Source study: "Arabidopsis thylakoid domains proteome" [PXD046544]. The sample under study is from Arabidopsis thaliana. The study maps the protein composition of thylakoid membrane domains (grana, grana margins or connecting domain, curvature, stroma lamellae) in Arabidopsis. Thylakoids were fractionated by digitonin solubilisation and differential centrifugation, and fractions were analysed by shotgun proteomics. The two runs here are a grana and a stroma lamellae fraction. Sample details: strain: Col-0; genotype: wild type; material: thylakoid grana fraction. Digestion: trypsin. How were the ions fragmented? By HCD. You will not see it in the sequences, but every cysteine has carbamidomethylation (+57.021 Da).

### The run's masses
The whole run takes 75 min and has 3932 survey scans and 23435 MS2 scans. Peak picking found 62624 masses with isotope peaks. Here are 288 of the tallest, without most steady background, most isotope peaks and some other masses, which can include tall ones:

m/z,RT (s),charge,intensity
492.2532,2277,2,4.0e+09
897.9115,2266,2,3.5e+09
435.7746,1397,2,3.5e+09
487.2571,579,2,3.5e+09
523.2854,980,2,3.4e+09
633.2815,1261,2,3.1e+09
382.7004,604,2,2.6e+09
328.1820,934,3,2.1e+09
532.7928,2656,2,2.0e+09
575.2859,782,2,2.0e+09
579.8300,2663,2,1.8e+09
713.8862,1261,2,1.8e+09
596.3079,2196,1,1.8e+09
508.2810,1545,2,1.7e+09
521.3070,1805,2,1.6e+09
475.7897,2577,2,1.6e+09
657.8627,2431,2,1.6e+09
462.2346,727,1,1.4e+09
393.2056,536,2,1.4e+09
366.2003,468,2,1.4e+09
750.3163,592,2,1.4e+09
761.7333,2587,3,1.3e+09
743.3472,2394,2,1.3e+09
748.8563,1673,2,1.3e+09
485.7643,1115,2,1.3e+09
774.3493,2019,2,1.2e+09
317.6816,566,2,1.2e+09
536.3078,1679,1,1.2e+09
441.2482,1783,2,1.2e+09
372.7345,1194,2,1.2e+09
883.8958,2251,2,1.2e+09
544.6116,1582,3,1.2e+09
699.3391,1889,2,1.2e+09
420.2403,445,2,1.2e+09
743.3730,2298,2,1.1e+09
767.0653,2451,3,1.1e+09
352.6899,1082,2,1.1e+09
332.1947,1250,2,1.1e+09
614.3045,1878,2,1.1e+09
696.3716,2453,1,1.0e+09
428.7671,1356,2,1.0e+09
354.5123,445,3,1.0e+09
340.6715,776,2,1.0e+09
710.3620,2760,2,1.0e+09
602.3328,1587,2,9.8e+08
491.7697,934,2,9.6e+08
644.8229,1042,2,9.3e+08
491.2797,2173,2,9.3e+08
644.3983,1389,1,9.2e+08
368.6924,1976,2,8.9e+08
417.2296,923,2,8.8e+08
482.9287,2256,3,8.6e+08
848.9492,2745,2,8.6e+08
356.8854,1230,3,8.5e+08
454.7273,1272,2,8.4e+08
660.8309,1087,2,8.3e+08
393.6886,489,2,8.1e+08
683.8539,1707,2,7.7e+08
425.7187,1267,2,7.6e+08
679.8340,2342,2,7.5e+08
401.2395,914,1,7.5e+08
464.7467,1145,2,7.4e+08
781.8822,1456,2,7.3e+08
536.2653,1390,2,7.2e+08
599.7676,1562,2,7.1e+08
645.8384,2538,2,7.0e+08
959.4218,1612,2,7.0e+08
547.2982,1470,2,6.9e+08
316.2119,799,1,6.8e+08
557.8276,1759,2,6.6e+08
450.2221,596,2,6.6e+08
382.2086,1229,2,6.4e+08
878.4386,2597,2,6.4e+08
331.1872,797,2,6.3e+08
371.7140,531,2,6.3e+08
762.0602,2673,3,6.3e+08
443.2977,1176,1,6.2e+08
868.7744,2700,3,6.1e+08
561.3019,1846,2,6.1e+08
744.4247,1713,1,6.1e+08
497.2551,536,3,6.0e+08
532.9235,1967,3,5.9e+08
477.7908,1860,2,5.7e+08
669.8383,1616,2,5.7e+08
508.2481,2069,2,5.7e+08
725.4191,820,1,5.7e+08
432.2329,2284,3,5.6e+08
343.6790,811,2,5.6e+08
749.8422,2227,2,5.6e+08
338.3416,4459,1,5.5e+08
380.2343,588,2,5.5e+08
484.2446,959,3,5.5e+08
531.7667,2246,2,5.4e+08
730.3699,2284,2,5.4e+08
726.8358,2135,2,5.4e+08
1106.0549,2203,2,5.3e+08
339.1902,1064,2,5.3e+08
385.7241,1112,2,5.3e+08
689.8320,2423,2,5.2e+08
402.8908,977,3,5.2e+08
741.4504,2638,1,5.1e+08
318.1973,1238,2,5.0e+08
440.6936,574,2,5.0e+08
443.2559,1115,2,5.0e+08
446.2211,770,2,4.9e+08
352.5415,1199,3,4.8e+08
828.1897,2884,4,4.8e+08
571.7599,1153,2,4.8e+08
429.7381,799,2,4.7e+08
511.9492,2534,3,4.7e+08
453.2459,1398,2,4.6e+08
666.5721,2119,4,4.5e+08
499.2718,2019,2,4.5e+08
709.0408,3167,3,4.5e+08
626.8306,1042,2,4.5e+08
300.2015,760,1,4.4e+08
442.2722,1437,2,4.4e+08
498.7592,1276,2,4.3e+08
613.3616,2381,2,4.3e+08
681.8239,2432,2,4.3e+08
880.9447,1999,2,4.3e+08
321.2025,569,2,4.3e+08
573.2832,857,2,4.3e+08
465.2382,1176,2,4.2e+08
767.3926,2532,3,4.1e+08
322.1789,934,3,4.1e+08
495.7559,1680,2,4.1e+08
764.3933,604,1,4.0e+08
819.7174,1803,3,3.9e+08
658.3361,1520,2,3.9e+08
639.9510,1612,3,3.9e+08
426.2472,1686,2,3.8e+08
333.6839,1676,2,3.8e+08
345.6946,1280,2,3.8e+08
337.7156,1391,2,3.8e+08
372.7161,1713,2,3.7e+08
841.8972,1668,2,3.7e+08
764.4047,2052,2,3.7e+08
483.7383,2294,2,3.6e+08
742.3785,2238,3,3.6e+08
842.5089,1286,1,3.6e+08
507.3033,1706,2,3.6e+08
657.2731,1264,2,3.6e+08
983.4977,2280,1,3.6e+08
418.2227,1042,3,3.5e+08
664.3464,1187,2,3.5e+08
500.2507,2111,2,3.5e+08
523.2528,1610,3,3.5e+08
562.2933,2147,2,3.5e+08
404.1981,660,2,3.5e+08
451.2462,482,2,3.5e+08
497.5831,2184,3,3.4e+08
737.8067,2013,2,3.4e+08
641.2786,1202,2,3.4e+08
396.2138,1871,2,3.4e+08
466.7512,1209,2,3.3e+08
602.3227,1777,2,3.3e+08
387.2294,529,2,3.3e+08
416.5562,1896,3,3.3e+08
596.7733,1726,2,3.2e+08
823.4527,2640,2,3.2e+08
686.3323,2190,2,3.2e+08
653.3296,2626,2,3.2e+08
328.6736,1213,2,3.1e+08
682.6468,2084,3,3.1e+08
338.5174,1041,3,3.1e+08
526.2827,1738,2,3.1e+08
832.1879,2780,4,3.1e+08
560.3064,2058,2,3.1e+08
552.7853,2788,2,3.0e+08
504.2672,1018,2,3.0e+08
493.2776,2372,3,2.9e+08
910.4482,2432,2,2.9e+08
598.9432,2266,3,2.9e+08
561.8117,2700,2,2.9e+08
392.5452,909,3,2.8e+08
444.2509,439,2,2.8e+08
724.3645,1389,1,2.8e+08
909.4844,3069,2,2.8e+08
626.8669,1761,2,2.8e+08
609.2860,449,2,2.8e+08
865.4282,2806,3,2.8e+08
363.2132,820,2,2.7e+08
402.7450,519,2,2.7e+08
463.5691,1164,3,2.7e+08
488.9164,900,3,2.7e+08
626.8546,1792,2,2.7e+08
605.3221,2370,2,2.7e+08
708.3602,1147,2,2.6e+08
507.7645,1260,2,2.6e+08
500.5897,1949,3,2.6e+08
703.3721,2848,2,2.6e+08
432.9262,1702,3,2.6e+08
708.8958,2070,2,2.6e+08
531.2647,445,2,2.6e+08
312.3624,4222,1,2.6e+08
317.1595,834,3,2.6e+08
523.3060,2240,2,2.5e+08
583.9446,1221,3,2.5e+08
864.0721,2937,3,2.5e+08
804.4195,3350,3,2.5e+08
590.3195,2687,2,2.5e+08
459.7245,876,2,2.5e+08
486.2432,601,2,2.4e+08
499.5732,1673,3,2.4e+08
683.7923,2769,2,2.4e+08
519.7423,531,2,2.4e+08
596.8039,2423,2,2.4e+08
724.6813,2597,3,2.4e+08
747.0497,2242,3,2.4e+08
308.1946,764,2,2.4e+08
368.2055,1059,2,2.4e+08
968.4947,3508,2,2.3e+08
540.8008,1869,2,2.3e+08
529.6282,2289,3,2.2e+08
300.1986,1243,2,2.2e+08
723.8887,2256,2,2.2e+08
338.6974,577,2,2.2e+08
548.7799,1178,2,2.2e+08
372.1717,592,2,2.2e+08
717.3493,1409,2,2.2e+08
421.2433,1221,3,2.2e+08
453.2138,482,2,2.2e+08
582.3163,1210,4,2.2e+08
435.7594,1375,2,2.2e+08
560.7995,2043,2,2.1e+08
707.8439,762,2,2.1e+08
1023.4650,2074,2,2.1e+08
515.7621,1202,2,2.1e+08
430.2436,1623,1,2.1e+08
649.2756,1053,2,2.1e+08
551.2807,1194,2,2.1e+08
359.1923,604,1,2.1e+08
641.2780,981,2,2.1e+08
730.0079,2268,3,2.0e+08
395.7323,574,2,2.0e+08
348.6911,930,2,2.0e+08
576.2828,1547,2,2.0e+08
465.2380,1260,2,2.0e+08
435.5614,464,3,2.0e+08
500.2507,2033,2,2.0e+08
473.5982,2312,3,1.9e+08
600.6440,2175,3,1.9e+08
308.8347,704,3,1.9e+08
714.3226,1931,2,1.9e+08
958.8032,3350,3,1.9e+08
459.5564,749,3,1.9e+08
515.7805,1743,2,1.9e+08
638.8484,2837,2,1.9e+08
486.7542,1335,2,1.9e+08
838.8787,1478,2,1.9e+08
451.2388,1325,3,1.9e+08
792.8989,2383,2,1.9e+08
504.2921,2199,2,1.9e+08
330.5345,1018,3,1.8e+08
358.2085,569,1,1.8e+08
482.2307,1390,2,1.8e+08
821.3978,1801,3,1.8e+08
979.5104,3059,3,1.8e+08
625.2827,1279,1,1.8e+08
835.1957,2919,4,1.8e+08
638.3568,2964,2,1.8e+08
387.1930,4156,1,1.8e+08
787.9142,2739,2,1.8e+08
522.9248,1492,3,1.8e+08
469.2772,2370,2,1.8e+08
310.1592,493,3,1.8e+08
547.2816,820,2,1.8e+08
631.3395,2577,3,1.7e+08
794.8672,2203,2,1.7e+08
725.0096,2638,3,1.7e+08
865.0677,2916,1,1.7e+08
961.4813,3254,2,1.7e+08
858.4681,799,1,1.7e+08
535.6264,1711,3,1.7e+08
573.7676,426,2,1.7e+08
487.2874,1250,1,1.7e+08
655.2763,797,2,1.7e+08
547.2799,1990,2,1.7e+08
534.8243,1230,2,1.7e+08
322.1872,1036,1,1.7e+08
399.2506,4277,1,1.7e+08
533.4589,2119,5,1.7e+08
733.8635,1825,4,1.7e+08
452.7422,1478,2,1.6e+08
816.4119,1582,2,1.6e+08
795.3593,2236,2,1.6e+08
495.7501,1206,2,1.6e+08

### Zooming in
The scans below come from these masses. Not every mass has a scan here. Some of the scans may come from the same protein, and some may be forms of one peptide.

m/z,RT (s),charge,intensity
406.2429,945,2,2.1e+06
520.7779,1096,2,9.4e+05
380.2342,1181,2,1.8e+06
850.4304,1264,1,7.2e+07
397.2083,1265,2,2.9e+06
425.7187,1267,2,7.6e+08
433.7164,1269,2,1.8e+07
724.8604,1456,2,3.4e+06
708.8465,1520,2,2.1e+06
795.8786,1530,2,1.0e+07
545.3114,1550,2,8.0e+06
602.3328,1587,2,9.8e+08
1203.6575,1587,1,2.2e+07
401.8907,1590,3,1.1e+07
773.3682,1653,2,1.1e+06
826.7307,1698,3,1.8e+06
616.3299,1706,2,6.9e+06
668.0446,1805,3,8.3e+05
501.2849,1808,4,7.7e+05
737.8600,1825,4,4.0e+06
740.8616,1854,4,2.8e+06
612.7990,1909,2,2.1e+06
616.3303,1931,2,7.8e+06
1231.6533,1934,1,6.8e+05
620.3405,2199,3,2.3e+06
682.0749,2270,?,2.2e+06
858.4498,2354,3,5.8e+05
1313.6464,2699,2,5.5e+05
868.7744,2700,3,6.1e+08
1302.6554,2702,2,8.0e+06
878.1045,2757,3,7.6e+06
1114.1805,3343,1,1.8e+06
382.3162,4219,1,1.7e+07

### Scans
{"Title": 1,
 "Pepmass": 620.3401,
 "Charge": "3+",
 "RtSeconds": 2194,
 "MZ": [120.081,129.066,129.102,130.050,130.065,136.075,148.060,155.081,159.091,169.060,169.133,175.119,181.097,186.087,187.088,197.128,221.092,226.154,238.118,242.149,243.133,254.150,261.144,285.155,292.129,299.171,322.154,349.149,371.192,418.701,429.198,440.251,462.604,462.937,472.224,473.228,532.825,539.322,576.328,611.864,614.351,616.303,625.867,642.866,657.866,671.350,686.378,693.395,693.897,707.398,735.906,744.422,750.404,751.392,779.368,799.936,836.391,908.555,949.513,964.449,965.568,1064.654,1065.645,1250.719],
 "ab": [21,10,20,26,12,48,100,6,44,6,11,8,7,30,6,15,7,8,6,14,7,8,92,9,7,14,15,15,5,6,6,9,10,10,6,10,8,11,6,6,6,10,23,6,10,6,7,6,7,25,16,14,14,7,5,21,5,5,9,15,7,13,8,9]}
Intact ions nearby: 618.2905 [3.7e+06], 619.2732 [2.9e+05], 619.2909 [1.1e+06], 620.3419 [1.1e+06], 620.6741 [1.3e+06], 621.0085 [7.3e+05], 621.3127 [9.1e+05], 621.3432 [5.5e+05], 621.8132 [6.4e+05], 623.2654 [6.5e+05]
Interpreted peaks:
ion	m/z
y(1)	148.060
y(2)	261.144
Y immonium	136.075
W immonium	159.091
int QG	186.087
y(1)-H2O	130.050
b(12)++	707.398
b(11)++	625.867
b(14)++	799.936
b(13)++	735.906
b(2)	197.128
int YGQ	349.149
int IQG	299.171
int IQ	242.149
b(10)	1064.654
b(5)	539.322
a(2)	169.133
b(11)	1250.719
b(4)	440.251
int QGV	285.155
int PK	226.154
b(10)++	532.825
y(2)-H2O	243.133
b(9)	965.568
int YG	221.092
int QG 13C	187.088
y(4)-NH3	429.198
y(3)-H2O	371.192
b(8)	908.555
Candidate: VPKDVKIQGVWYGQLE (toss-up); or VPKDVKIQGVWYGQIE (toss-up)
The sequence fits with Ile and with Leu.

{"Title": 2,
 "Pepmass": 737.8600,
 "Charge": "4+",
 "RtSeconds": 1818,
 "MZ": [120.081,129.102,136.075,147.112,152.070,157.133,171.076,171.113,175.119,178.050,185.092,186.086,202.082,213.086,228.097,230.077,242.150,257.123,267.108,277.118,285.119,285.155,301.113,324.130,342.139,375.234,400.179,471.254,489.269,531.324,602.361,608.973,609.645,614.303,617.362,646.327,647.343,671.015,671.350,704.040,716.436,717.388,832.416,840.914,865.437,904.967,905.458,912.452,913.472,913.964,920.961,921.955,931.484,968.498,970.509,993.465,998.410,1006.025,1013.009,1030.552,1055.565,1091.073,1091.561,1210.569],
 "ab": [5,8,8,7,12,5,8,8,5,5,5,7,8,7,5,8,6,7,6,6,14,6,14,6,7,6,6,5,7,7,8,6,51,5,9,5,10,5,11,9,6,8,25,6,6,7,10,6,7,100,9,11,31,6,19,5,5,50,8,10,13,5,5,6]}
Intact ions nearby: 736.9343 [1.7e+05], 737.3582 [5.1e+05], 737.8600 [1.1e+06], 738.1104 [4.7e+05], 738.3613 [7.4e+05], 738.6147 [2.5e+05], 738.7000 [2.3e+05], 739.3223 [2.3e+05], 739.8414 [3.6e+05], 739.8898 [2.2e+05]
Interpreted peaks: none made
Candidate: not identified

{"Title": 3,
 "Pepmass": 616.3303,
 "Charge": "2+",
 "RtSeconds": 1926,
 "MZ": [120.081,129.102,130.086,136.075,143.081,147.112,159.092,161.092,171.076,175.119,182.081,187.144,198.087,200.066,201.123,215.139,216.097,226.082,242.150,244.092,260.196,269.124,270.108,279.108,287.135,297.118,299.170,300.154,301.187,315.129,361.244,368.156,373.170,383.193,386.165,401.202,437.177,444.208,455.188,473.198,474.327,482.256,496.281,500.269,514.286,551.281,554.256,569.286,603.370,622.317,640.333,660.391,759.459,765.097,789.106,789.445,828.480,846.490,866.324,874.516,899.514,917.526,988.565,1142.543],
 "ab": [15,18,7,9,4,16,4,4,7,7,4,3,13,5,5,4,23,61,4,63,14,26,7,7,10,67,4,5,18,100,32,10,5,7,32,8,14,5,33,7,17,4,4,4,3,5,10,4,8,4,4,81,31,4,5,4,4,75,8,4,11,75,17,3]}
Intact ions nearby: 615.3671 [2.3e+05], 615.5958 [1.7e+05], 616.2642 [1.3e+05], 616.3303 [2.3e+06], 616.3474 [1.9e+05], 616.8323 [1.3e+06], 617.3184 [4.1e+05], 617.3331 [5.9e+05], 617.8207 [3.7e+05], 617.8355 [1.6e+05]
Interpreted peaks:
ion	m/z
b(3)	315.129
y(6)	660.391
y(9)	917.526
y(8)	846.490
b(3)-H2O	297.118
b(2)	244.092
b(2)-H2O	226.082
b(5)-H2O	455.188
y(3)	361.244
b(4)	386.165
y(7)	759.459
a(2)	216.097
y(1)-H2O	129.102
y(10)	988.565
y(4)	474.327
y(1)	147.112
y(2)	260.196
y(9)-H2O	899.514
b(6)-H2O	554.256
a(3)	287.135
b(4)-H2O	368.156
y(5)	603.370
int GEIT	401.202
b(5)	473.198
y(1)-NH3	130.086
int SVGE	373.170
int GEI	300.154
int AA	143.081
y(8)-H2O	828.480
int IT	215.139
int IT-CO	187.144
Candidate: (+27.99)-NTAASVGEITLK (very likely)

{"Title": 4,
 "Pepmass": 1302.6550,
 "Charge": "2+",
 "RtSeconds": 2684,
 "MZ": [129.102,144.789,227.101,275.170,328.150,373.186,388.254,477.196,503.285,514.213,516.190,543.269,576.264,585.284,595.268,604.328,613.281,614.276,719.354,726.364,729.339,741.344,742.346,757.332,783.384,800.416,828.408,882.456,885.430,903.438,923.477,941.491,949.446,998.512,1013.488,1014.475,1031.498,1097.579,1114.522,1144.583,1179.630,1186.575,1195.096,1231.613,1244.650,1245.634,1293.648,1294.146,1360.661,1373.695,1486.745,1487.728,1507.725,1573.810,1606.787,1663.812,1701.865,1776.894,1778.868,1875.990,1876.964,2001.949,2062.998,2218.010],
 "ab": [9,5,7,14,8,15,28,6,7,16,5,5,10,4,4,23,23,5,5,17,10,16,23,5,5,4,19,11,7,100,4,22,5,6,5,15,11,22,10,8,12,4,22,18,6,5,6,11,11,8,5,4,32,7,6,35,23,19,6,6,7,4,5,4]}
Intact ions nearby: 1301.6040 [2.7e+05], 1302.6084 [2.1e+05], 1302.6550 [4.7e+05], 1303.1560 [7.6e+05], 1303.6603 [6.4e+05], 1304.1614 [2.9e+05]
Interpreted peaks:
ion	m/z
y(9)	903.438
y(16)	1663.812
y(14)	1507.725
y(4)	388.254
b(16)	1701.865
int PETGEV	613.281
y(6)	604.328
b(9)	941.491
b(11)	1097.579
y(23)++	1195.096
b(8)	828.408
y(17)	1776.894
y(12)	1231.613
int PETGE	514.213
y(10)-NH3	1014.475
y(3)	275.170
y(13)	1360.661
y(10)	1031.498
prec-NH3++	1294.146
b(7)	729.339
y(1)-H2O	129.102
y(11)	1144.583
int PET	328.150
b(13)	1373.695
y(5)	503.285
int PE	227.101
y(9)-H2O	885.430
b(15)	1573.810
b(10)	998.512
y(15)	1606.787
prec-H2O++	1293.648
b(12)	1244.650
int PSDTD	516.190
y(7)	719.354
y(10)-H2O	1013.488
y(23)-NH3++	1186.575
b(9)-H2O	923.477
a(8)	800.416
Candidate: SKPETGEVIGVFESLQPSDTDLGAK (near certain)

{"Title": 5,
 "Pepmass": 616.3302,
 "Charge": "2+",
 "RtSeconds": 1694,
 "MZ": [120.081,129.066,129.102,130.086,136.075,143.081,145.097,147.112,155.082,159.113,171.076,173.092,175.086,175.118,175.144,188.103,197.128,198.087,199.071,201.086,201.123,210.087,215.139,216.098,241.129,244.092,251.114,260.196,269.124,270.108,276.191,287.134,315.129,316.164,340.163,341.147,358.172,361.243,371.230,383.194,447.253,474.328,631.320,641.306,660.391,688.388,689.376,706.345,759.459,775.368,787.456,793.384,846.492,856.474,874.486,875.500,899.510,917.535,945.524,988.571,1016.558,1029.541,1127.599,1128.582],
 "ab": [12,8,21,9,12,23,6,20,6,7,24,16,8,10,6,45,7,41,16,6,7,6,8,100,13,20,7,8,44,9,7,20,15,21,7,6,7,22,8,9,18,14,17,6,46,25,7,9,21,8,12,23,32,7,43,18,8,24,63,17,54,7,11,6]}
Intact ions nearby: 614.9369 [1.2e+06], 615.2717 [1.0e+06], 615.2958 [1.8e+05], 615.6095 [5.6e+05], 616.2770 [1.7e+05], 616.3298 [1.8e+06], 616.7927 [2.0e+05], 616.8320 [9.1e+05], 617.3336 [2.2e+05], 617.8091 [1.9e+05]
Same precursor as scan 3, but 4 min earlier. A modification may sit on another residue here, which would move the fragments between the two sites. The peaks in common include that scan's y(1), y(2), y(3), y(4), y(6) and y(7).
Interpreted peaks:
ion	m/z
b(2)	216.098
y(9)	945.524
y(10)	1016.558
y(6)	660.391
a(2)	188.103
b(3)-H2O	269.124
y(8)	874.486
b(2)-H2O	198.087
int AA	143.081
y(3)	361.243
y(1)-H2O	129.102
y(7)	759.459
y(1)	147.112
b(3)	287.134
int TA	173.092
b(2)-NH3	199.071
y(4)	474.328
b(3)-NH3	270.108
y(1)-NH3	130.086
y(7)-H2O++	371.230
y(2)	260.196
int IT	215.139
b(4)	358.172
int IT-H2O	197.128
y(8)-H2O	856.474
b(4)-H2O	340.163
int TA-H2O	155.082
b(4)-NH3	341.147
int TA-CO	145.097
Candidate: NTAAS(+27.99)VGEITLK (very likely)

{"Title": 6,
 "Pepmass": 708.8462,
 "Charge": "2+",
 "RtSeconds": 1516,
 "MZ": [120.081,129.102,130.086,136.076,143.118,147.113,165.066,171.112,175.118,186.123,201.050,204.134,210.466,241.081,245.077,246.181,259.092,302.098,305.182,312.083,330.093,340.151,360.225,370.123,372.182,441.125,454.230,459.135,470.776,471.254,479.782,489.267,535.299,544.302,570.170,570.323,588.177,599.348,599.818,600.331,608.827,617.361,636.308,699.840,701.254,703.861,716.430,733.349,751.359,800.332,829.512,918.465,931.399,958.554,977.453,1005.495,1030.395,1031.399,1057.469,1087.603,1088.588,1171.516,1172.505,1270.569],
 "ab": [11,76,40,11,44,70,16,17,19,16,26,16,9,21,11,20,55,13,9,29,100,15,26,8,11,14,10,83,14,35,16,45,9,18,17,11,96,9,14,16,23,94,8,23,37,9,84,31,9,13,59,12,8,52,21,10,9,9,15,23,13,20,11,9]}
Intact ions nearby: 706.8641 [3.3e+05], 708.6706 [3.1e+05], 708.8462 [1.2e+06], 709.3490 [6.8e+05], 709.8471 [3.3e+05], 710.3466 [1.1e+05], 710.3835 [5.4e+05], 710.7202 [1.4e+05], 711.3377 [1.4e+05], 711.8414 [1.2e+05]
Interpreted peaks:
ion	m/z
b(3)	330.093
b(5)	588.177
y(5)	617.361
y(6)	716.430
b(4)	459.135
y(1)-H2O	129.102
y(1)	147.113
y(7)	829.512
int EE	259.092
y(8)	958.554
y(4)	489.267
y(1)-NH3	130.086
b(6)	701.254
y(4)-H2O	471.254
b(3)-H2O	312.083
b(2)	201.050
y(3)	360.225
y(9)	1087.603
y(10)++	608.827
prec-H2O++	699.840
int EE-H2O	241.081
y(2)	246.181
b(10)	1171.516
y(9)++	544.302
b(5)-H2O	570.170
y(8)++	479.782
y(5)-NH3	600.331
b(9)	1057.469
b(4)-H2O	441.125
y(8)-H2O++	470.776
y(10)-H2O++	599.818
b(7)	800.332
a(3)	302.098
int DE	245.077
y(9)-H2O++	535.299
b(11)	1270.569
y(5)-H2O	599.348
Candidate: (+27.99)-GDEEELVKENVK (very likely)

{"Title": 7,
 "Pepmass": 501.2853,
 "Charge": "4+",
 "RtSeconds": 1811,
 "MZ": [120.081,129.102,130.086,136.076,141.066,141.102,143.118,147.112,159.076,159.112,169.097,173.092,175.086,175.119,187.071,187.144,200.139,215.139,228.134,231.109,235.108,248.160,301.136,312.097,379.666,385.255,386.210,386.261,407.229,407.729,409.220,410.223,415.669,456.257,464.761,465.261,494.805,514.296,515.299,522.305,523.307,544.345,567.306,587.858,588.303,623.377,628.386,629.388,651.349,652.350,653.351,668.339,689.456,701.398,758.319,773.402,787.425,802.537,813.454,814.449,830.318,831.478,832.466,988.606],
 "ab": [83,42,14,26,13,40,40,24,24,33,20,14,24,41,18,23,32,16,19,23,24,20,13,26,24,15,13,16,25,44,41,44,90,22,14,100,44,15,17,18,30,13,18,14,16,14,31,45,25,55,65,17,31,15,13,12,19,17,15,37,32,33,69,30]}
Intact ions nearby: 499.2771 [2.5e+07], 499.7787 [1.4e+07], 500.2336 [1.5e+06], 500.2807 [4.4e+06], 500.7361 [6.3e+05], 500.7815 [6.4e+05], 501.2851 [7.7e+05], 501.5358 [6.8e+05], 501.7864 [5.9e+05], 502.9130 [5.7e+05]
Interpreted peaks:
ion	m/z
y(9)++	494.805
y(1)-H2O	129.102
y(4)+++	159.112
y(6)	689.456
y(9)	988.606
y(1)	147.112
y(2)	248.160
b(6)-H2O	668.339
y(7)	802.537
y(11)++	587.858
y(1)-NH3	130.086
y(12)++	623.377
y(10)++	544.345
Candidate: ENVKNTAASVGEITLKVTK (very likely)

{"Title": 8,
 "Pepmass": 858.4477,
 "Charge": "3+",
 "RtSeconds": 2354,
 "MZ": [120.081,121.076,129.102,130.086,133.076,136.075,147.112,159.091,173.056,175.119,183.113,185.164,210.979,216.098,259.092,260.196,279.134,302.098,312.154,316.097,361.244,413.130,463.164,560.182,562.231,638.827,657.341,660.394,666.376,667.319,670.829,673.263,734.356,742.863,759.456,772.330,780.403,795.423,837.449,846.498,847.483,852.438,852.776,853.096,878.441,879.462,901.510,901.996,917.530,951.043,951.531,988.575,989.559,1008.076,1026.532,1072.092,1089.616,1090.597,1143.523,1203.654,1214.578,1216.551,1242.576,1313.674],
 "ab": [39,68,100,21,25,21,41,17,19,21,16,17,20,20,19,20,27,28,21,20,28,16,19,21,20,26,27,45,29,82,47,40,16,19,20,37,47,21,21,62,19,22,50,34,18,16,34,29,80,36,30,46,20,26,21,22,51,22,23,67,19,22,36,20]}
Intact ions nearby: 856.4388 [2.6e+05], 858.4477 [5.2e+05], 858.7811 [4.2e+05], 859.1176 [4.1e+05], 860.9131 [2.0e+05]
Relative to scan 3, this peptide measures about 1341.68 Da heavier. The peaks in common include scan 3's y(1), y(2), y(3), y(6), y(7), y(8), y(9) and y(10).
Interpreted peaks:
ion	m/z
y(1)-H2O	129.102
y(9)	917.530
y(12)	1203.654
y(8)	846.498
y(11)	1089.616
prec-NH3+++	852.776
y(10)	988.575
y(6)	660.394
y(1)	147.112
b(6)	673.263
b(7)	772.330
b(11)	1242.576
y(18)++	951.043
y(17)++	901.510
y(13)++	666.376
y(3)	361.244
b(3)	302.098
b(10)	1143.523
prec-H2O+++	852.438
y(20)++	1072.092
b(5)	560.182
y(16)++	837.449
y(1)-NH3	130.086
int NT	216.098
y(2)	260.196
y(7)	759.456
b(2)	173.056
int EE	259.092
b(13)++	742.863
b(4)-H2O	413.130
b(13)-NH3++	734.356
Candidate: GDEEELVKENVKNTAASVGEITLK (near certain)

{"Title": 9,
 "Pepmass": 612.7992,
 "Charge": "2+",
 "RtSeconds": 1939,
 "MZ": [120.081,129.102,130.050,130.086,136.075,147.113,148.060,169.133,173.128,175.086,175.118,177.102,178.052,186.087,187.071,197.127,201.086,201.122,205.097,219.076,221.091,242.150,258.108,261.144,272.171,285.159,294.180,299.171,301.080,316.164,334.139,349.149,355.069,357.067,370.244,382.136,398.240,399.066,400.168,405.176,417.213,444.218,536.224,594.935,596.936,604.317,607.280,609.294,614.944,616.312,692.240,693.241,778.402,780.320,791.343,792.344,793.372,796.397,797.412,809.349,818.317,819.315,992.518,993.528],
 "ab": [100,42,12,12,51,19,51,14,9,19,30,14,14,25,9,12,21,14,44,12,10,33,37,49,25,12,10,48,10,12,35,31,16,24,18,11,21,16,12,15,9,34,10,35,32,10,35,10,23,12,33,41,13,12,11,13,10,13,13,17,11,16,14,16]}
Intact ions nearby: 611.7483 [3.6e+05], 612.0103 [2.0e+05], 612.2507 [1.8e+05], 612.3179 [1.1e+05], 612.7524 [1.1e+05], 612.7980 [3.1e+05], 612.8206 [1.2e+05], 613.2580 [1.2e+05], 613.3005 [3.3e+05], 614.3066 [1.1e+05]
Interpreted peaks:
ion	m/z
y(1)	148.060
Y immonium	136.075
y(2)	261.144
b(3)	299.171
b(2)	242.150
int YGQ	349.149
b(4)	398.240
a(4)	370.244
y(6)-H2O	809.349
b(5)	616.312
y(1)-H2O	130.050
y(5)	609.294
Candidate: IQGVW(+31.99)YGQLE (toss-up); or IQGVW(+31.99)YGQIE (toss-up)
The sequence fits with Ile and with Leu.

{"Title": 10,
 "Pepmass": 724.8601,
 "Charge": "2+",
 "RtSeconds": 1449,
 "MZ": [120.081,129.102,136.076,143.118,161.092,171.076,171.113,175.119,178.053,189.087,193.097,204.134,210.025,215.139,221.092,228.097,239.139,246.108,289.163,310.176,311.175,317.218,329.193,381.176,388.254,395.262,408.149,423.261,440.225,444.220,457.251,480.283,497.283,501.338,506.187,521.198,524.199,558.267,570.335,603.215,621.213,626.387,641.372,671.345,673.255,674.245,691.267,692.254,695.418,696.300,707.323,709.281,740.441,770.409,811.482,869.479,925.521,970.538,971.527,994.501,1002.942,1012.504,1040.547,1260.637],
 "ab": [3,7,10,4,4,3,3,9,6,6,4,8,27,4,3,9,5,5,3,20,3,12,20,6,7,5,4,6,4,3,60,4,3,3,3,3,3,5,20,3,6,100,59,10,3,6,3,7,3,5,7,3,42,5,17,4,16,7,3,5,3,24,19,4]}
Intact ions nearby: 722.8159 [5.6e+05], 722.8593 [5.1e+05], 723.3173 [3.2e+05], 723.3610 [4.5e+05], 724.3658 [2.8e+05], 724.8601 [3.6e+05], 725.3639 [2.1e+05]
Interpreted peaks:
ion	m/z
y(5)	457.251
y(7)	641.372
y(8)	740.441
y(6)	570.335
y(11)	1040.547
y(9)	811.482
y(10)	925.521
Y immonium	136.076
b(3)-H2O	228.097
y(1)	175.119
b(7)-NH3	692.254
b(6)-NH3	621.213
b(2)	189.087
b(3)	246.108
int GY-CO	193.097
int AV-CO	143.118
y(13)	1260.637
y(5)-NH3	440.225
a(2)	161.092
b(7)	709.281
b(5)	524.199
y(3)	289.163
int AV	171.113
b(5)-H2O	506.187
b(2)-H2O	171.076
int GY	221.092
b(7)-H2O	691.267
Candidate: STGYDNAVALPAGGR (near certain)

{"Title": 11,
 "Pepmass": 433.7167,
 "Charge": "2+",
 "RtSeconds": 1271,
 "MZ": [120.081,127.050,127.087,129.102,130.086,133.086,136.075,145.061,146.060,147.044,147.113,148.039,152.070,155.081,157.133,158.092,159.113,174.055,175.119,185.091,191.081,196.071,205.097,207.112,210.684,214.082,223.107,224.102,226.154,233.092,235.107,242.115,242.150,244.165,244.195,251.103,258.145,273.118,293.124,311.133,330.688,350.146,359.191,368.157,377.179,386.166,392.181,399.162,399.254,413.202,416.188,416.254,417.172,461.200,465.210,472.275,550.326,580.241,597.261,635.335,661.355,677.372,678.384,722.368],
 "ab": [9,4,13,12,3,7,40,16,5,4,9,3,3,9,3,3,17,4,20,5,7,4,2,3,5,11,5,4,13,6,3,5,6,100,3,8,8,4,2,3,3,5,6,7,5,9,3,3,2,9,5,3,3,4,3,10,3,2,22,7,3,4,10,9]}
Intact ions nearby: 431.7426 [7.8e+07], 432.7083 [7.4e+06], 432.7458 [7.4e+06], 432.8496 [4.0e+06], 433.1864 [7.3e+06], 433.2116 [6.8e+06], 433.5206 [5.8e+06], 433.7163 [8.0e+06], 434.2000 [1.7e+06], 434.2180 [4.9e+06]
Interpreted peaks: none made
Candidate: unassigned

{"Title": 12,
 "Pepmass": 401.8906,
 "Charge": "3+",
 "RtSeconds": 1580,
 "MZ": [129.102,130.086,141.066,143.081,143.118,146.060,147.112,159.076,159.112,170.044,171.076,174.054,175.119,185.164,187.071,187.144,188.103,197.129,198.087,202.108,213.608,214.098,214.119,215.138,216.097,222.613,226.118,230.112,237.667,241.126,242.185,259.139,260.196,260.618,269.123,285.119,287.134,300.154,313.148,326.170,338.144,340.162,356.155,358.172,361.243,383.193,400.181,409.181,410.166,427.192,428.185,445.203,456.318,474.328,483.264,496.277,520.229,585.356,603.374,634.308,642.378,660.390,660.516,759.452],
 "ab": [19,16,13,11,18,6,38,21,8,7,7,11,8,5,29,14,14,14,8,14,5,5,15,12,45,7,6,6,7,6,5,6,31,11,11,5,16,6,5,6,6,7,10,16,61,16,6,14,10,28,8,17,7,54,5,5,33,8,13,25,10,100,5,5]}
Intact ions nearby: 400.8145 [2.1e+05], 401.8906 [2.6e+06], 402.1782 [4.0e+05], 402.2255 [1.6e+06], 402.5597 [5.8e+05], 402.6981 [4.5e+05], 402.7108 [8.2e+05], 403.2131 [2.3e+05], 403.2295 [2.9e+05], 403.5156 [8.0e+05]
Relative to scan 5, this peptide measures about 28.00 Da lighter. Recurring here: that scan's b(3), b(4), y(1), y(2), y(3), y(4), y(6) and y(7).
Interpreted peaks:
ion	m/z
y(6)	660.390
y(3)	361.243
y(4)	474.328
b(2)	216.097
y(1)	147.112
y(2)	260.196
int GE	187.071
b(5)-H2O	427.192
int AS	159.076
y(1)-H2O	129.102
b(5)	445.203
y(1)-NH3	130.086
b(3)	287.134
b(4)	358.172
int IT-CO	187.144
a(2)	188.103
int IT-H2O	197.129
y(5)	603.374
int AS-H2O	141.066
int IT	215.138
int AA	143.081
b(3)-H2O	269.123
y(6)-H2O	642.378
y(5)-H2O	585.356
b(2)-H2O	198.087
y(4)-H2O	456.318
b(4)-H2O	340.162
y(4)++	237.667
int AAS	230.112
a(3)	259.139
int GEI	300.154
y(7)	759.452
y(2)-H2O	242.185
Candidate: NTAASVGEITLK (near certain)

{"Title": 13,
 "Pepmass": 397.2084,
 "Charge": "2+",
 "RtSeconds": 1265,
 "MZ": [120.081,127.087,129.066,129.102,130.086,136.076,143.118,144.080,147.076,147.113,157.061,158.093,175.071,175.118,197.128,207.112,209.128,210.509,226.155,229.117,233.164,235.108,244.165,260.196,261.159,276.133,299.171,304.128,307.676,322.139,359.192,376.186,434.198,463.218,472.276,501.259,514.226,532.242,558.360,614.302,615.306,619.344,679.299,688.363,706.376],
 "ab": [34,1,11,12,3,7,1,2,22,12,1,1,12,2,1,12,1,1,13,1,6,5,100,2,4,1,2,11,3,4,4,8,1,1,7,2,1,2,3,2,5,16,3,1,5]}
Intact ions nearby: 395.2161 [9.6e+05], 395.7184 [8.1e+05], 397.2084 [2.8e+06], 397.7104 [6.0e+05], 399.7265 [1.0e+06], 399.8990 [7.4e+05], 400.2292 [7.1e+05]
Interpreted peaks:
ion	m/z
y(2)	244.165
F immonium	120.081
a(2)	147.076
y(5)	619.344
y(2)-H2O	226.155
y(1)-H2O	129.102
int SF-CO	207.112
b(2)	175.071
y(1)	147.113
b(3)-H2O	304.128
int FLD	376.186
y(4)	472.276
int FL-CO	233.164
y(6)	706.376
int SF	235.108
y(3)	359.192
int FL	261.159
b(3)	322.139
y(1)-NH3	130.086
b(5)-H2O	532.242
b(2)-H2O	157.061
int SFLD	463.218
y(6)-H2O	688.363
int LD	229.117
Candidate: SSFLDPK (near certain)

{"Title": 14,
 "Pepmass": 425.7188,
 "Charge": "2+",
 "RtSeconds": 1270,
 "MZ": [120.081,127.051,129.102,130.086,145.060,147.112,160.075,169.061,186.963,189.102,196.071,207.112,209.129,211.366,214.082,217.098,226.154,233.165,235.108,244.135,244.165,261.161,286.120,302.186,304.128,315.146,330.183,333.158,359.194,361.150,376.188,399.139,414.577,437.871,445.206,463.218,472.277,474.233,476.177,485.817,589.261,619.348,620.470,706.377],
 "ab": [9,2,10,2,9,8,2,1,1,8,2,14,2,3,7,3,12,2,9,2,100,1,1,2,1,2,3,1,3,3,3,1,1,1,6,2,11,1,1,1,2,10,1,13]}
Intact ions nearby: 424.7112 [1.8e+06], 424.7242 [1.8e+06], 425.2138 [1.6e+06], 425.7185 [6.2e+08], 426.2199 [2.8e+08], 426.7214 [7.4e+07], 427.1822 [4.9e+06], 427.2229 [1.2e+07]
Compared with scan 13, the neutral mass is about 57.02 Da heavier. The peaks in common include scan 13's y(1), y(2), y(3), y(4), y(5) and y(6).
Interpreted peaks:
ion	m/z
y(2)	244.165
int SF-CO	207.112
y(6)	706.377
y(2)-H2O	226.154
y(4)	472.277
y(5)	619.348
y(1)-H2O	129.102
b(2)	145.060
F immonium	120.081
int SF	235.108
y(1)	147.112
b(3)-H2O	214.082
y(3)	359.194
int SF-H2O	217.098
int FLD	376.188
b(4)-H2O	361.150
y(1)-NH3	130.086
int FL-CO	233.165
int SFLD	463.218
b(2)-H2O	127.051
b(6)-H2O	589.261
b(5)-H2O	474.233
int FL	261.161
Candidate: GSSFLDPK (near certain)

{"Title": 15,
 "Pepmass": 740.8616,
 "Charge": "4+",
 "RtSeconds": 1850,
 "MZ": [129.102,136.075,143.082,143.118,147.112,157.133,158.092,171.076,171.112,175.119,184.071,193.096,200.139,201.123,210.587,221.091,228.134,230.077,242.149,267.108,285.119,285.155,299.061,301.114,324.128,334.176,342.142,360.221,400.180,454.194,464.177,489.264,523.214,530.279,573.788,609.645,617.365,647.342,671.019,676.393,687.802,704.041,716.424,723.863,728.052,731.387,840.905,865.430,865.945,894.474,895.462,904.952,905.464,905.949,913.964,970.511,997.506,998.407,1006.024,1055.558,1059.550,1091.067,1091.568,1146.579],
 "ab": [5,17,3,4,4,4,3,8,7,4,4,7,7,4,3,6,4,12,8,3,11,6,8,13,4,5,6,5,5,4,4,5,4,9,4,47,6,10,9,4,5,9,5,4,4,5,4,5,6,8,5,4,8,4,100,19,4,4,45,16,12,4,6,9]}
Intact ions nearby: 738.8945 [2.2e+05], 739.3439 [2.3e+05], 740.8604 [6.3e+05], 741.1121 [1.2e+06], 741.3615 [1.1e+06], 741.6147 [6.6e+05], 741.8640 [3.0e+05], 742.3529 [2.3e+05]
Interpreted peaks: none made
Candidate: no peptide assigned

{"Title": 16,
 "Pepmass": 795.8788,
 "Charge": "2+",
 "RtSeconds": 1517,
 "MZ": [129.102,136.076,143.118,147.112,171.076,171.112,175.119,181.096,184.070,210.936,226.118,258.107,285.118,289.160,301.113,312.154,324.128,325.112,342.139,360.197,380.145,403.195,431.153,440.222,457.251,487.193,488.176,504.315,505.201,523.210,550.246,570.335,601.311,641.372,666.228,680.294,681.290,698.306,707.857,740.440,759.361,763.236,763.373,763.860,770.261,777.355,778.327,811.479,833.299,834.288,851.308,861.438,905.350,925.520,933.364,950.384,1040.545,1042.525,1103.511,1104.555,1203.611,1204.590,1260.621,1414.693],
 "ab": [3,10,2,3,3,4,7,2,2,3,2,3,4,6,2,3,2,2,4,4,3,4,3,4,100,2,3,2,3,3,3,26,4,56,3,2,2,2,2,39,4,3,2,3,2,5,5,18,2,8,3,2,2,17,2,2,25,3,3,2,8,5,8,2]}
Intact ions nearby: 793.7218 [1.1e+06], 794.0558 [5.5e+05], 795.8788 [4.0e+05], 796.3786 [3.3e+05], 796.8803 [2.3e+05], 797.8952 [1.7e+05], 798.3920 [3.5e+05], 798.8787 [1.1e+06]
Against scan 10, this peptide measures about 142.04 Da heavier. The peaks in common include that scan's y(5), y(6), y(7), y(8), y(9), y(10), y(11) and y(13). Shifted by that mass: that scan's b(7) to 851.308 (b(9) here).
Interpreted peaks:
ion	m/z
y(5)	457.251
y(7)	641.372
y(8)	740.440
y(6)	570.335
y(11)	1040.545
y(9)	811.479
y(10)	925.520
Y immonium	136.076
y(12)	1203.611
y(13)	1260.621
b(9)-NH3	834.288
y(1)	175.119
y(3)	289.160
y(4)	360.197
y(5)-NH3	440.222
int AV	171.112
b(9)	851.308
int PAG	226.118
int AV-CO	143.118
b(10)	950.384
b(9)-H2O	833.299
b(10)-NH3	933.364
int DNA	301.113
b(3)-H2O	184.070
Candidate: GGST(+27.99)GYDNAVALPAGGR (toss-up); or GGS(+27.99)TGYDNAVALPAGGR (long shot); or (+27.99)-GGSTGYDNAVALPAGGR (long shot)
Positional isomers that this scan does not fully resolve.

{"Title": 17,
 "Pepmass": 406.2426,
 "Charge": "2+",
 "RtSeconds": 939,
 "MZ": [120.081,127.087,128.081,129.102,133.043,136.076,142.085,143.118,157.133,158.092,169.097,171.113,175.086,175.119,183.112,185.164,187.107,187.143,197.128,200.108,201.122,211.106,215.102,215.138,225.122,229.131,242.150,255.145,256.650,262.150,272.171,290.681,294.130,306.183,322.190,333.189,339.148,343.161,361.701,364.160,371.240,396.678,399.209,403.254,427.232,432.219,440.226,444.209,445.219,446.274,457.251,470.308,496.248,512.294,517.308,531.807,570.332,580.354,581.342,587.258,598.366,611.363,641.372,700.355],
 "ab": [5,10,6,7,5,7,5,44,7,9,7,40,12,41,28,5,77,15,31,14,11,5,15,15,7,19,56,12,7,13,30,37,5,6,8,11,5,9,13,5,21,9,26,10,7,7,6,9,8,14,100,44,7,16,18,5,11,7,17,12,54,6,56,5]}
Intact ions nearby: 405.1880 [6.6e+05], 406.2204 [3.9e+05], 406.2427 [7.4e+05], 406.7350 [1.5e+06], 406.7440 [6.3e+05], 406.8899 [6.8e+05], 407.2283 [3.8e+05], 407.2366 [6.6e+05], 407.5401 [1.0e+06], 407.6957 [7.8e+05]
Against scan 10, this peptide measures about 637.24 Da lighter. Recurring here: scan 10's y(1), y(5), y(6) and y(7).
Interpreted peaks:
ion	m/z
y(5)	457.251
y(7)	641.372
b(3)	242.150
a(2)	143.118
y(1)	175.119
b(2)	171.113
y(5)++	229.131
y(6)	570.332
y(1)-NH3	158.092
y(5)-NH3	440.226
Candidate: AVALPAGGR (near certain)

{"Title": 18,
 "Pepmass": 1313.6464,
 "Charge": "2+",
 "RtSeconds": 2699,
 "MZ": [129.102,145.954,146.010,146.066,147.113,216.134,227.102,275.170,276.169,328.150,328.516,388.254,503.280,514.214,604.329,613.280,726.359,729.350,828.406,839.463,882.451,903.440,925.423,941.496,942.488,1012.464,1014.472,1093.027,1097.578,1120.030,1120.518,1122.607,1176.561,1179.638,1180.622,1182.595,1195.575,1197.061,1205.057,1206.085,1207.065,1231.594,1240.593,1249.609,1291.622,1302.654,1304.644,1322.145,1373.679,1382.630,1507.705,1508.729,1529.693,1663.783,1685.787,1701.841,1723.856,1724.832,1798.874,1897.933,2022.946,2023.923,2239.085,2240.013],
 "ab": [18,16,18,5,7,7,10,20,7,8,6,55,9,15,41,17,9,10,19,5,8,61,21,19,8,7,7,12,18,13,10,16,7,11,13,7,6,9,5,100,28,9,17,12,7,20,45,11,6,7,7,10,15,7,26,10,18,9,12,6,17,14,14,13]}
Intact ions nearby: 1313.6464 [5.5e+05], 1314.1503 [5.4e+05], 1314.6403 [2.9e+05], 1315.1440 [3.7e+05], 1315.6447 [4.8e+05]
Against scan 4, the neutral mass is about 21.98 Da heavier. Recurring here: that scan's b(9), b(11), y(3), y(4), y(5), y(6), y(9) and y(12). Moved by the same mass: that scan's b(16) to 1723.856, y(13) to 1382.630, y(14) to 1529.693, y(16) to 1685.787, y(17) to 1798.874.
Interpreted peaks:
ion	m/z
y(23)++	1206.085
y(9)	903.440
y(4)	388.254
prec-H2O++	1304.644
y(6)	604.329
y(16)	1685.787
y(3)	275.170
b(8)	828.406
b(9)	941.496
y(1)-H2O	129.102
b(16)	1723.856
b(11)	1097.578
b(19)	2022.946
int PETGEV	613.280
b(24)++	1240.593
int PETGE	514.214
y(14)	1529.693
b(21)++	1120.030
y(17)	1798.874
y(21)++	1093.027
b(7)	729.350
int PE	227.102
y(12)	1231.594
y(5)	503.280
y(23)-H2O++	1197.061
int PET	328.150
b(22)++	1176.561
y(10)-NH3	1014.472
b(2)	216.134
y(13)	1382.630
y(1)	147.113
y(18)	1897.933
b(23)++	1205.057
Candidate: SKPETGEVIGVFESLQPSDTDLGAK with a sodium ion in place of a proton (+21.982 Da) (unlocalised) (very likely)

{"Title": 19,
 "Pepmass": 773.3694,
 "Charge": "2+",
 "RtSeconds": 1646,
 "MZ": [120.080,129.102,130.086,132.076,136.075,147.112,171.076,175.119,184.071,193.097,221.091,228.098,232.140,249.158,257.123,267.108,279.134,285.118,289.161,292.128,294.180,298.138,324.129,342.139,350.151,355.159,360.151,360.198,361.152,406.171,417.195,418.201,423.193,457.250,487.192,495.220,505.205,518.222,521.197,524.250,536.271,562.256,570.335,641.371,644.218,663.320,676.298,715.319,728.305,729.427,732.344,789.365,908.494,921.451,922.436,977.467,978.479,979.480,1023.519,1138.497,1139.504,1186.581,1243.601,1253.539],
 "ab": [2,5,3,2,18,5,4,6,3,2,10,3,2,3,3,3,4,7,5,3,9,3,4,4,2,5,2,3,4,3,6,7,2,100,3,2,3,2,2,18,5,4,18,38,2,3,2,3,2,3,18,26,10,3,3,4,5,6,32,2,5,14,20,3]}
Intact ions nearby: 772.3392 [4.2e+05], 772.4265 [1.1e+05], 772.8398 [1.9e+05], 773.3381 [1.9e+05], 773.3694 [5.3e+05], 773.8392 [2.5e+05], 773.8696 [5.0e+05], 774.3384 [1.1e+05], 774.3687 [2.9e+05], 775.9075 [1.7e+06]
Relative to scan 10, this peptide measures about 97.02 Da heavier. The peaks in common include scan 10's y(1), y(3), y(5), y(6) and y(7). Moved by the same mass: scan 10's y(9) to 908.494 (y(10) here).
Interpreted peaks:
ion	m/z
y(5)	457.250
y(7)	641.371
y(11)	1023.519
y(13)	1243.601
y(6)	570.335
Y immonium	136.075
y(12)	1186.581
y(10)	908.494
int GY	221.091
b(4)-H2O	285.118
y(1)	175.119
y(3)	289.161
b(5)-H2O	342.139
b(6)-H2O	505.205
b(3)-H2O	184.071
y(4)	360.198
int GY-CO	193.097
b(5)	360.151
y(2)	232.140
Candidate: GGSTGYDN(-17.03)AVALPAGGR (likely)

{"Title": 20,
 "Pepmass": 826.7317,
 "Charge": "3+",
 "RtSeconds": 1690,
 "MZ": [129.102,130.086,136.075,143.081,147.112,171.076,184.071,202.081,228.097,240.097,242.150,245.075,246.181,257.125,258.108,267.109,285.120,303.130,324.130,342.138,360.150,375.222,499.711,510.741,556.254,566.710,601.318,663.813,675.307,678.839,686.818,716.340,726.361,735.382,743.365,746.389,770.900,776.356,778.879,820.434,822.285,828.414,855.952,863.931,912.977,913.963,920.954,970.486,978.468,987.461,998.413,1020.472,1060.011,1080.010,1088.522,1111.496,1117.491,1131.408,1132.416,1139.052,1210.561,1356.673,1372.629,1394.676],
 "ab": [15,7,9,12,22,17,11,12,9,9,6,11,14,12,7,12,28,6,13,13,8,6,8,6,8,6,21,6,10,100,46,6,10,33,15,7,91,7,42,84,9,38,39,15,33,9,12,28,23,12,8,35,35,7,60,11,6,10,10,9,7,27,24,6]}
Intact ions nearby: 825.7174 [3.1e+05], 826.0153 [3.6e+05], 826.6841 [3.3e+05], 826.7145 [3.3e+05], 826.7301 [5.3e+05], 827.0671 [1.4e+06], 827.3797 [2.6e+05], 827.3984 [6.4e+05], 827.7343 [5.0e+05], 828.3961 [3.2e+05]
Interpreted peaks: none made
Candidate: none found

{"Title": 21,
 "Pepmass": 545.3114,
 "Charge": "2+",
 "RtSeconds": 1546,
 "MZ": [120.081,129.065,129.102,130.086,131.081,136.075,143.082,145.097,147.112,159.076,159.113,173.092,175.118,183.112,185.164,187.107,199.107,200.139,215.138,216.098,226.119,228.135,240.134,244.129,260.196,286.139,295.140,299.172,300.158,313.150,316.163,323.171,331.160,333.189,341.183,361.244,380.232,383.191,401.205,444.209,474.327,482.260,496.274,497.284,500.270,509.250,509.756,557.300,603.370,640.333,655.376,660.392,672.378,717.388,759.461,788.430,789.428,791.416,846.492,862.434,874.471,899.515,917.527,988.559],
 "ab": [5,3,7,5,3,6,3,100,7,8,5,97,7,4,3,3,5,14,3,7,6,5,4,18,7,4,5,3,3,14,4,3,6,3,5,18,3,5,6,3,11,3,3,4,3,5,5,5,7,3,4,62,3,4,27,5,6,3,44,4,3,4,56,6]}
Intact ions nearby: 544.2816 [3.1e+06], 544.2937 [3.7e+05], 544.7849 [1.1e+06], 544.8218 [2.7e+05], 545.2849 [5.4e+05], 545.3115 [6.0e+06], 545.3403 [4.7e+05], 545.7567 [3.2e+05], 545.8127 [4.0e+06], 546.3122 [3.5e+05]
Relative to scan 12, the neutral mass is about 114.04 Da lighter. Recurring here: that scan's y(1), y(2), y(3), y(4), y(5), y(6) and y(7). Moved by the same mass: scan 12's b(3) to 173.092 (b(2) here), b(4) to 244.129 (b(3) here), b(5) to 331.160 (b(4) here).
Interpreted peaks:
ion	m/z
a(2)	145.097
b(2)	173.092
y(6)	660.392
y(9)	917.527
y(8)	846.492
y(7)	759.461
b(3)	244.129
y(3)	361.244
b(4)-H2O	313.150
y(4)	474.327
int AS	159.076
y(5)	603.370
y(1)	147.112
y(1)-H2O	129.102
y(2)	260.196
b(3)-H2O	226.119
b(4)	331.160
y(10)	988.559
int GEIT	401.205
int SV-CO	159.113
y(1)-NH3	130.086
int VGE	286.139
y(9)-H2O	899.515
int AS-CO	131.081
y(7)++	380.232
int AA	143.082
int SV	187.107
int IT	215.138
Candidate: TAASVGEITLK (near certain)

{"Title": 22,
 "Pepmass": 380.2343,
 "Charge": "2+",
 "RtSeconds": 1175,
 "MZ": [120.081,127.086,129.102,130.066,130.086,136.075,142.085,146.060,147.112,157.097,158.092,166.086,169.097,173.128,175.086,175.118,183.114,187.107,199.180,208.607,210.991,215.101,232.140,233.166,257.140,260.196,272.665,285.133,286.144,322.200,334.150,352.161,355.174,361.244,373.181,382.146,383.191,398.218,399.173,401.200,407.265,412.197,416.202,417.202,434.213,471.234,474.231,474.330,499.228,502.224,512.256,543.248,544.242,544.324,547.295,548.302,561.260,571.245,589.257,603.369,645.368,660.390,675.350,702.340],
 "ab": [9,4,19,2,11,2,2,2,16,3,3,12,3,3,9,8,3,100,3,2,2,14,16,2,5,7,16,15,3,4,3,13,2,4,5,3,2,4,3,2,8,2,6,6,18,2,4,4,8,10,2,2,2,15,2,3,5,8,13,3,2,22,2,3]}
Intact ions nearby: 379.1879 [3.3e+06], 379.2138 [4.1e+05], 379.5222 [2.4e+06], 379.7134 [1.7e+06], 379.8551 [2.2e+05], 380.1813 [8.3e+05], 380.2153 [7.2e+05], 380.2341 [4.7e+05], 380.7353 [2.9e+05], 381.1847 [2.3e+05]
Against scan 21, the neutral mass is about 330.15 Da lighter. Shared peaks include scan 21's y(1), y(2), y(3), y(4), y(5) and y(6).
Interpreted peaks:
ion	m/z
y(6)	660.390
a(2)	129.102
y(1)	147.112
y(1)-NH3	130.086
y(2)	260.196
y(4)	474.330
y(3)	361.244
y(5)	603.369
b(2)	157.097
Candidate: VGEITLK (near certain)

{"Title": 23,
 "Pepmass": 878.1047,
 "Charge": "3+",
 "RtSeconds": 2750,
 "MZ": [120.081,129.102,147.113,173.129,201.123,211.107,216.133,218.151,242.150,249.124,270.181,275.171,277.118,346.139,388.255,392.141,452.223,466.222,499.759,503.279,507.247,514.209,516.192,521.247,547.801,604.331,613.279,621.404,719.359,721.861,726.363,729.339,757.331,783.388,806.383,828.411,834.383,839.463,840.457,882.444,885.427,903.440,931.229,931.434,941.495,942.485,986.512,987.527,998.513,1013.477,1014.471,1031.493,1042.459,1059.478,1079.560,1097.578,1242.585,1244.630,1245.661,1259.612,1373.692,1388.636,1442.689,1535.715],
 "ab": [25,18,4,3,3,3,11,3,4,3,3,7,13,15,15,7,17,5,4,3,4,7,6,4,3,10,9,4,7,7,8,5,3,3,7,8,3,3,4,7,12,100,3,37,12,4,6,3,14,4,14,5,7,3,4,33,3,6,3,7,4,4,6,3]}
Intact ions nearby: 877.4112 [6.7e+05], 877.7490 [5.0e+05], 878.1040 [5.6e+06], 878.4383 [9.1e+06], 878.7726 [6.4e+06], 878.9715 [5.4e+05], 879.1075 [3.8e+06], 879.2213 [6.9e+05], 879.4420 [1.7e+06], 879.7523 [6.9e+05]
Relative to scan 4, this peptide measures about 28.00 Da heavier. Shared peaks include that scan's b(13), y(3), y(4), y(5), y(6), y(7), y(9) and y(10). Shifted by that mass: scan 4's y(12) to 1259.612, y(13) to 1388.636, y(14) to 1535.715.
Interpreted peaks:
ion	m/z
y(9)	903.440
b(11)	1097.578
F immonium	120.081
y(1)-H2O	129.102
y(9)++	452.223
y(4)	388.255
b(10)	998.513
y(10)-NH3	1014.471
int FE	277.118
b(9)	941.495
y(9)-H2O	885.427
b(2)	216.133
y(6)	604.331
int PETGEV	613.279
b(8)	828.411
y(12)	1259.612
y(8)	806.383
y(3)	275.171
int PETGE	514.209
int FES(+27.99)	392.141
y(7)	719.359
int PSDTD	516.192
b(12)	1244.630
b(7)	729.339
y(10)	1031.493
y(10)-H2O	1013.477
b(13)	1373.692
int LQ	242.150
b(11)-H2O	1079.560
y(10)-H2O++	507.247
y(13)	1388.636
b(10)++	499.759
y(1)	147.113
int FE-CO	249.124
y(2)	218.151
y(14)	1535.715
y(2)-NH3	201.123
y(12)-NH3	1242.585
y(5)	503.279
int VIG	270.181
Candidate: SKPETGEVIGVFES(+27.99)LQPSDTDLGAK (very likely)

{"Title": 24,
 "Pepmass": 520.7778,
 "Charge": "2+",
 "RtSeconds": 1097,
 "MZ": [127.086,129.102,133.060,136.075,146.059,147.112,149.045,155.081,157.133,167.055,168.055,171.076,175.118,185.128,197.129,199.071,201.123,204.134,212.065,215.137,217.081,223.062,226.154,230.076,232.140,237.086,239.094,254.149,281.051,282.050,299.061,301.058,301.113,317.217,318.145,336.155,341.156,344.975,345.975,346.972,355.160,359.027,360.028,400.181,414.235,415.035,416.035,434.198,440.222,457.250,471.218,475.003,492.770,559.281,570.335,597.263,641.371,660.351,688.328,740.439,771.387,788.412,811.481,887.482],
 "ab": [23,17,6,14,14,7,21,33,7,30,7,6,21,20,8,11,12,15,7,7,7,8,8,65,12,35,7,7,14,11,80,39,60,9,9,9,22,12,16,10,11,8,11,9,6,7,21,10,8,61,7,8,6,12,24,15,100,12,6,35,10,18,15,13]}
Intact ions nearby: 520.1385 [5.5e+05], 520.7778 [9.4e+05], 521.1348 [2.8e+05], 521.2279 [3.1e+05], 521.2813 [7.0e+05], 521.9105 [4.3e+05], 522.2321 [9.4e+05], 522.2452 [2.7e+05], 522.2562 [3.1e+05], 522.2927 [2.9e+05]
Compared with scan 17, this peptide measures about 229.07 Da heavier. Recurring here: that scan's y(1), y(5), y(6) and y(7). Moved by the same mass: that scan's b(2) to 400.181 (b(4) here), b(3) to 471.218 (b(5) here).
Interpreted peaks:
ion	m/z
y(7)	641.371
b(2)	230.076
y(5)	457.250
b(3)	301.113
y(8)	740.439
y(6)	570.335
y(1)	175.118
y(9)	811.481
y(2)	232.140
b(4)	400.181
y(5)-NH3	440.222
b(2)-H2O	212.065
b(5)	471.218
Candidate: DNAVALPAGGR (near certain)

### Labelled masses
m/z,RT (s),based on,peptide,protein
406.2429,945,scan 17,AVALPAGGR,PSBO1 (or a close relative)
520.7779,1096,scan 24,DNAVALPAGGR,PSBO1 (or a close relative)
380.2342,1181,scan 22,VGEITLK,PSBO1 (or a close relative)
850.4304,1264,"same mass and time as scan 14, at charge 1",GSSFLDPK,PSBO1 (or a close relative)
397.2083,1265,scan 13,SSFLDPK,PSBO1 (or a close relative)
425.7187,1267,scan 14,GSSFLDPK,PSBO1 (or a close relative)
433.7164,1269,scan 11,no label,-
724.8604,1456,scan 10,STGYDNAVALPAGGR,PSBO1 (or a close relative)
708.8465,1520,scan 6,(+27.99)-GDEEELVKENVK,PSBO1
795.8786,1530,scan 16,GGST(+27.99)GYDNAVALPAGGR (uncertain),"PSBO1 (or a close relative), if the peptide is right"
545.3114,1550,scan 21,TAASVGEITLK,PSBO1 (or a close relative)
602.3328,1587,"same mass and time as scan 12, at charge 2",NTAASVGEITLK,PSBO1 (or a close relative)
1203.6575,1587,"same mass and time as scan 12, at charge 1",NTAASVGEITLK,PSBO1 (or a close relative)
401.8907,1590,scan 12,NTAASVGEITLK,PSBO1 (or a close relative)
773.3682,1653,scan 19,GGSTGYDN(-17.03)AVALPAGGR (uncertain),"PSBO1 (or a close relative), if the peptide is right"
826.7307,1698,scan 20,no label,-
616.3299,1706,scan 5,NTAAS(+27.99)VGEITLK,PSBO1 (or a close relative)
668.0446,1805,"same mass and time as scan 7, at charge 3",ENVKNTAASVGEITLKVTK,PSBO1
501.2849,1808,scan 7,ENVKNTAASVGEITLKVTK,PSBO1
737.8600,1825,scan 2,no label,-
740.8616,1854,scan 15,no label,-
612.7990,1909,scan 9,IQGVW(+31.99)YGQLE (I or L uncertain),PSBO1 (or a close relative)
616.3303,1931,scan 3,(+27.99)-NTAASVGEITLK,PSBO1 (or a close relative)
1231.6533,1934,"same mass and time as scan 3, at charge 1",(+27.99)-NTAASVGEITLK,PSBO1 (or a close relative)
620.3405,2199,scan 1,VPKDVKIQGVWYGQLE (I or L uncertain),PSBO1 (or a close relative)
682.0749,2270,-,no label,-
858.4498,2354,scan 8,GDEEELVKENVKNTAASVGEITLK,PSBO1
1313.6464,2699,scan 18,SKPETGEVIGVFESLQPSDTDLGAK + a sodium ion in place of a proton (+21.982 Da) (site open),PSBO1 (or a close relative)
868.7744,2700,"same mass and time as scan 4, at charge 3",SKPETGEVIGVFESLQPSDTDLGAK,PSBO1 (or a close relative)
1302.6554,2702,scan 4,SKPETGEVIGVFESLQPSDTDLGAK,PSBO1 (or a close relative)
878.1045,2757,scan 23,SKPETGEVIGVFES(+27.99)LQPSDTDLGAK,PSBO1 (or a close relative)
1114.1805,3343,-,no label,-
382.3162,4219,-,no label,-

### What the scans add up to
- Scans 1, 3, 4, 5, 6, 7, 8, 9, 10, 12, 13, 14, 17, 18, 21, 22, 23 and 24: 14 peptides of Oxygen-evolving enhancer protein 1-1, chloroplastic (PSBO1, P23321). These scans cover residues 238-245 and 250-332 of its 332 residues. 11 of the peptides could also come from a close relative. Scans 16 and 19 may belong here too.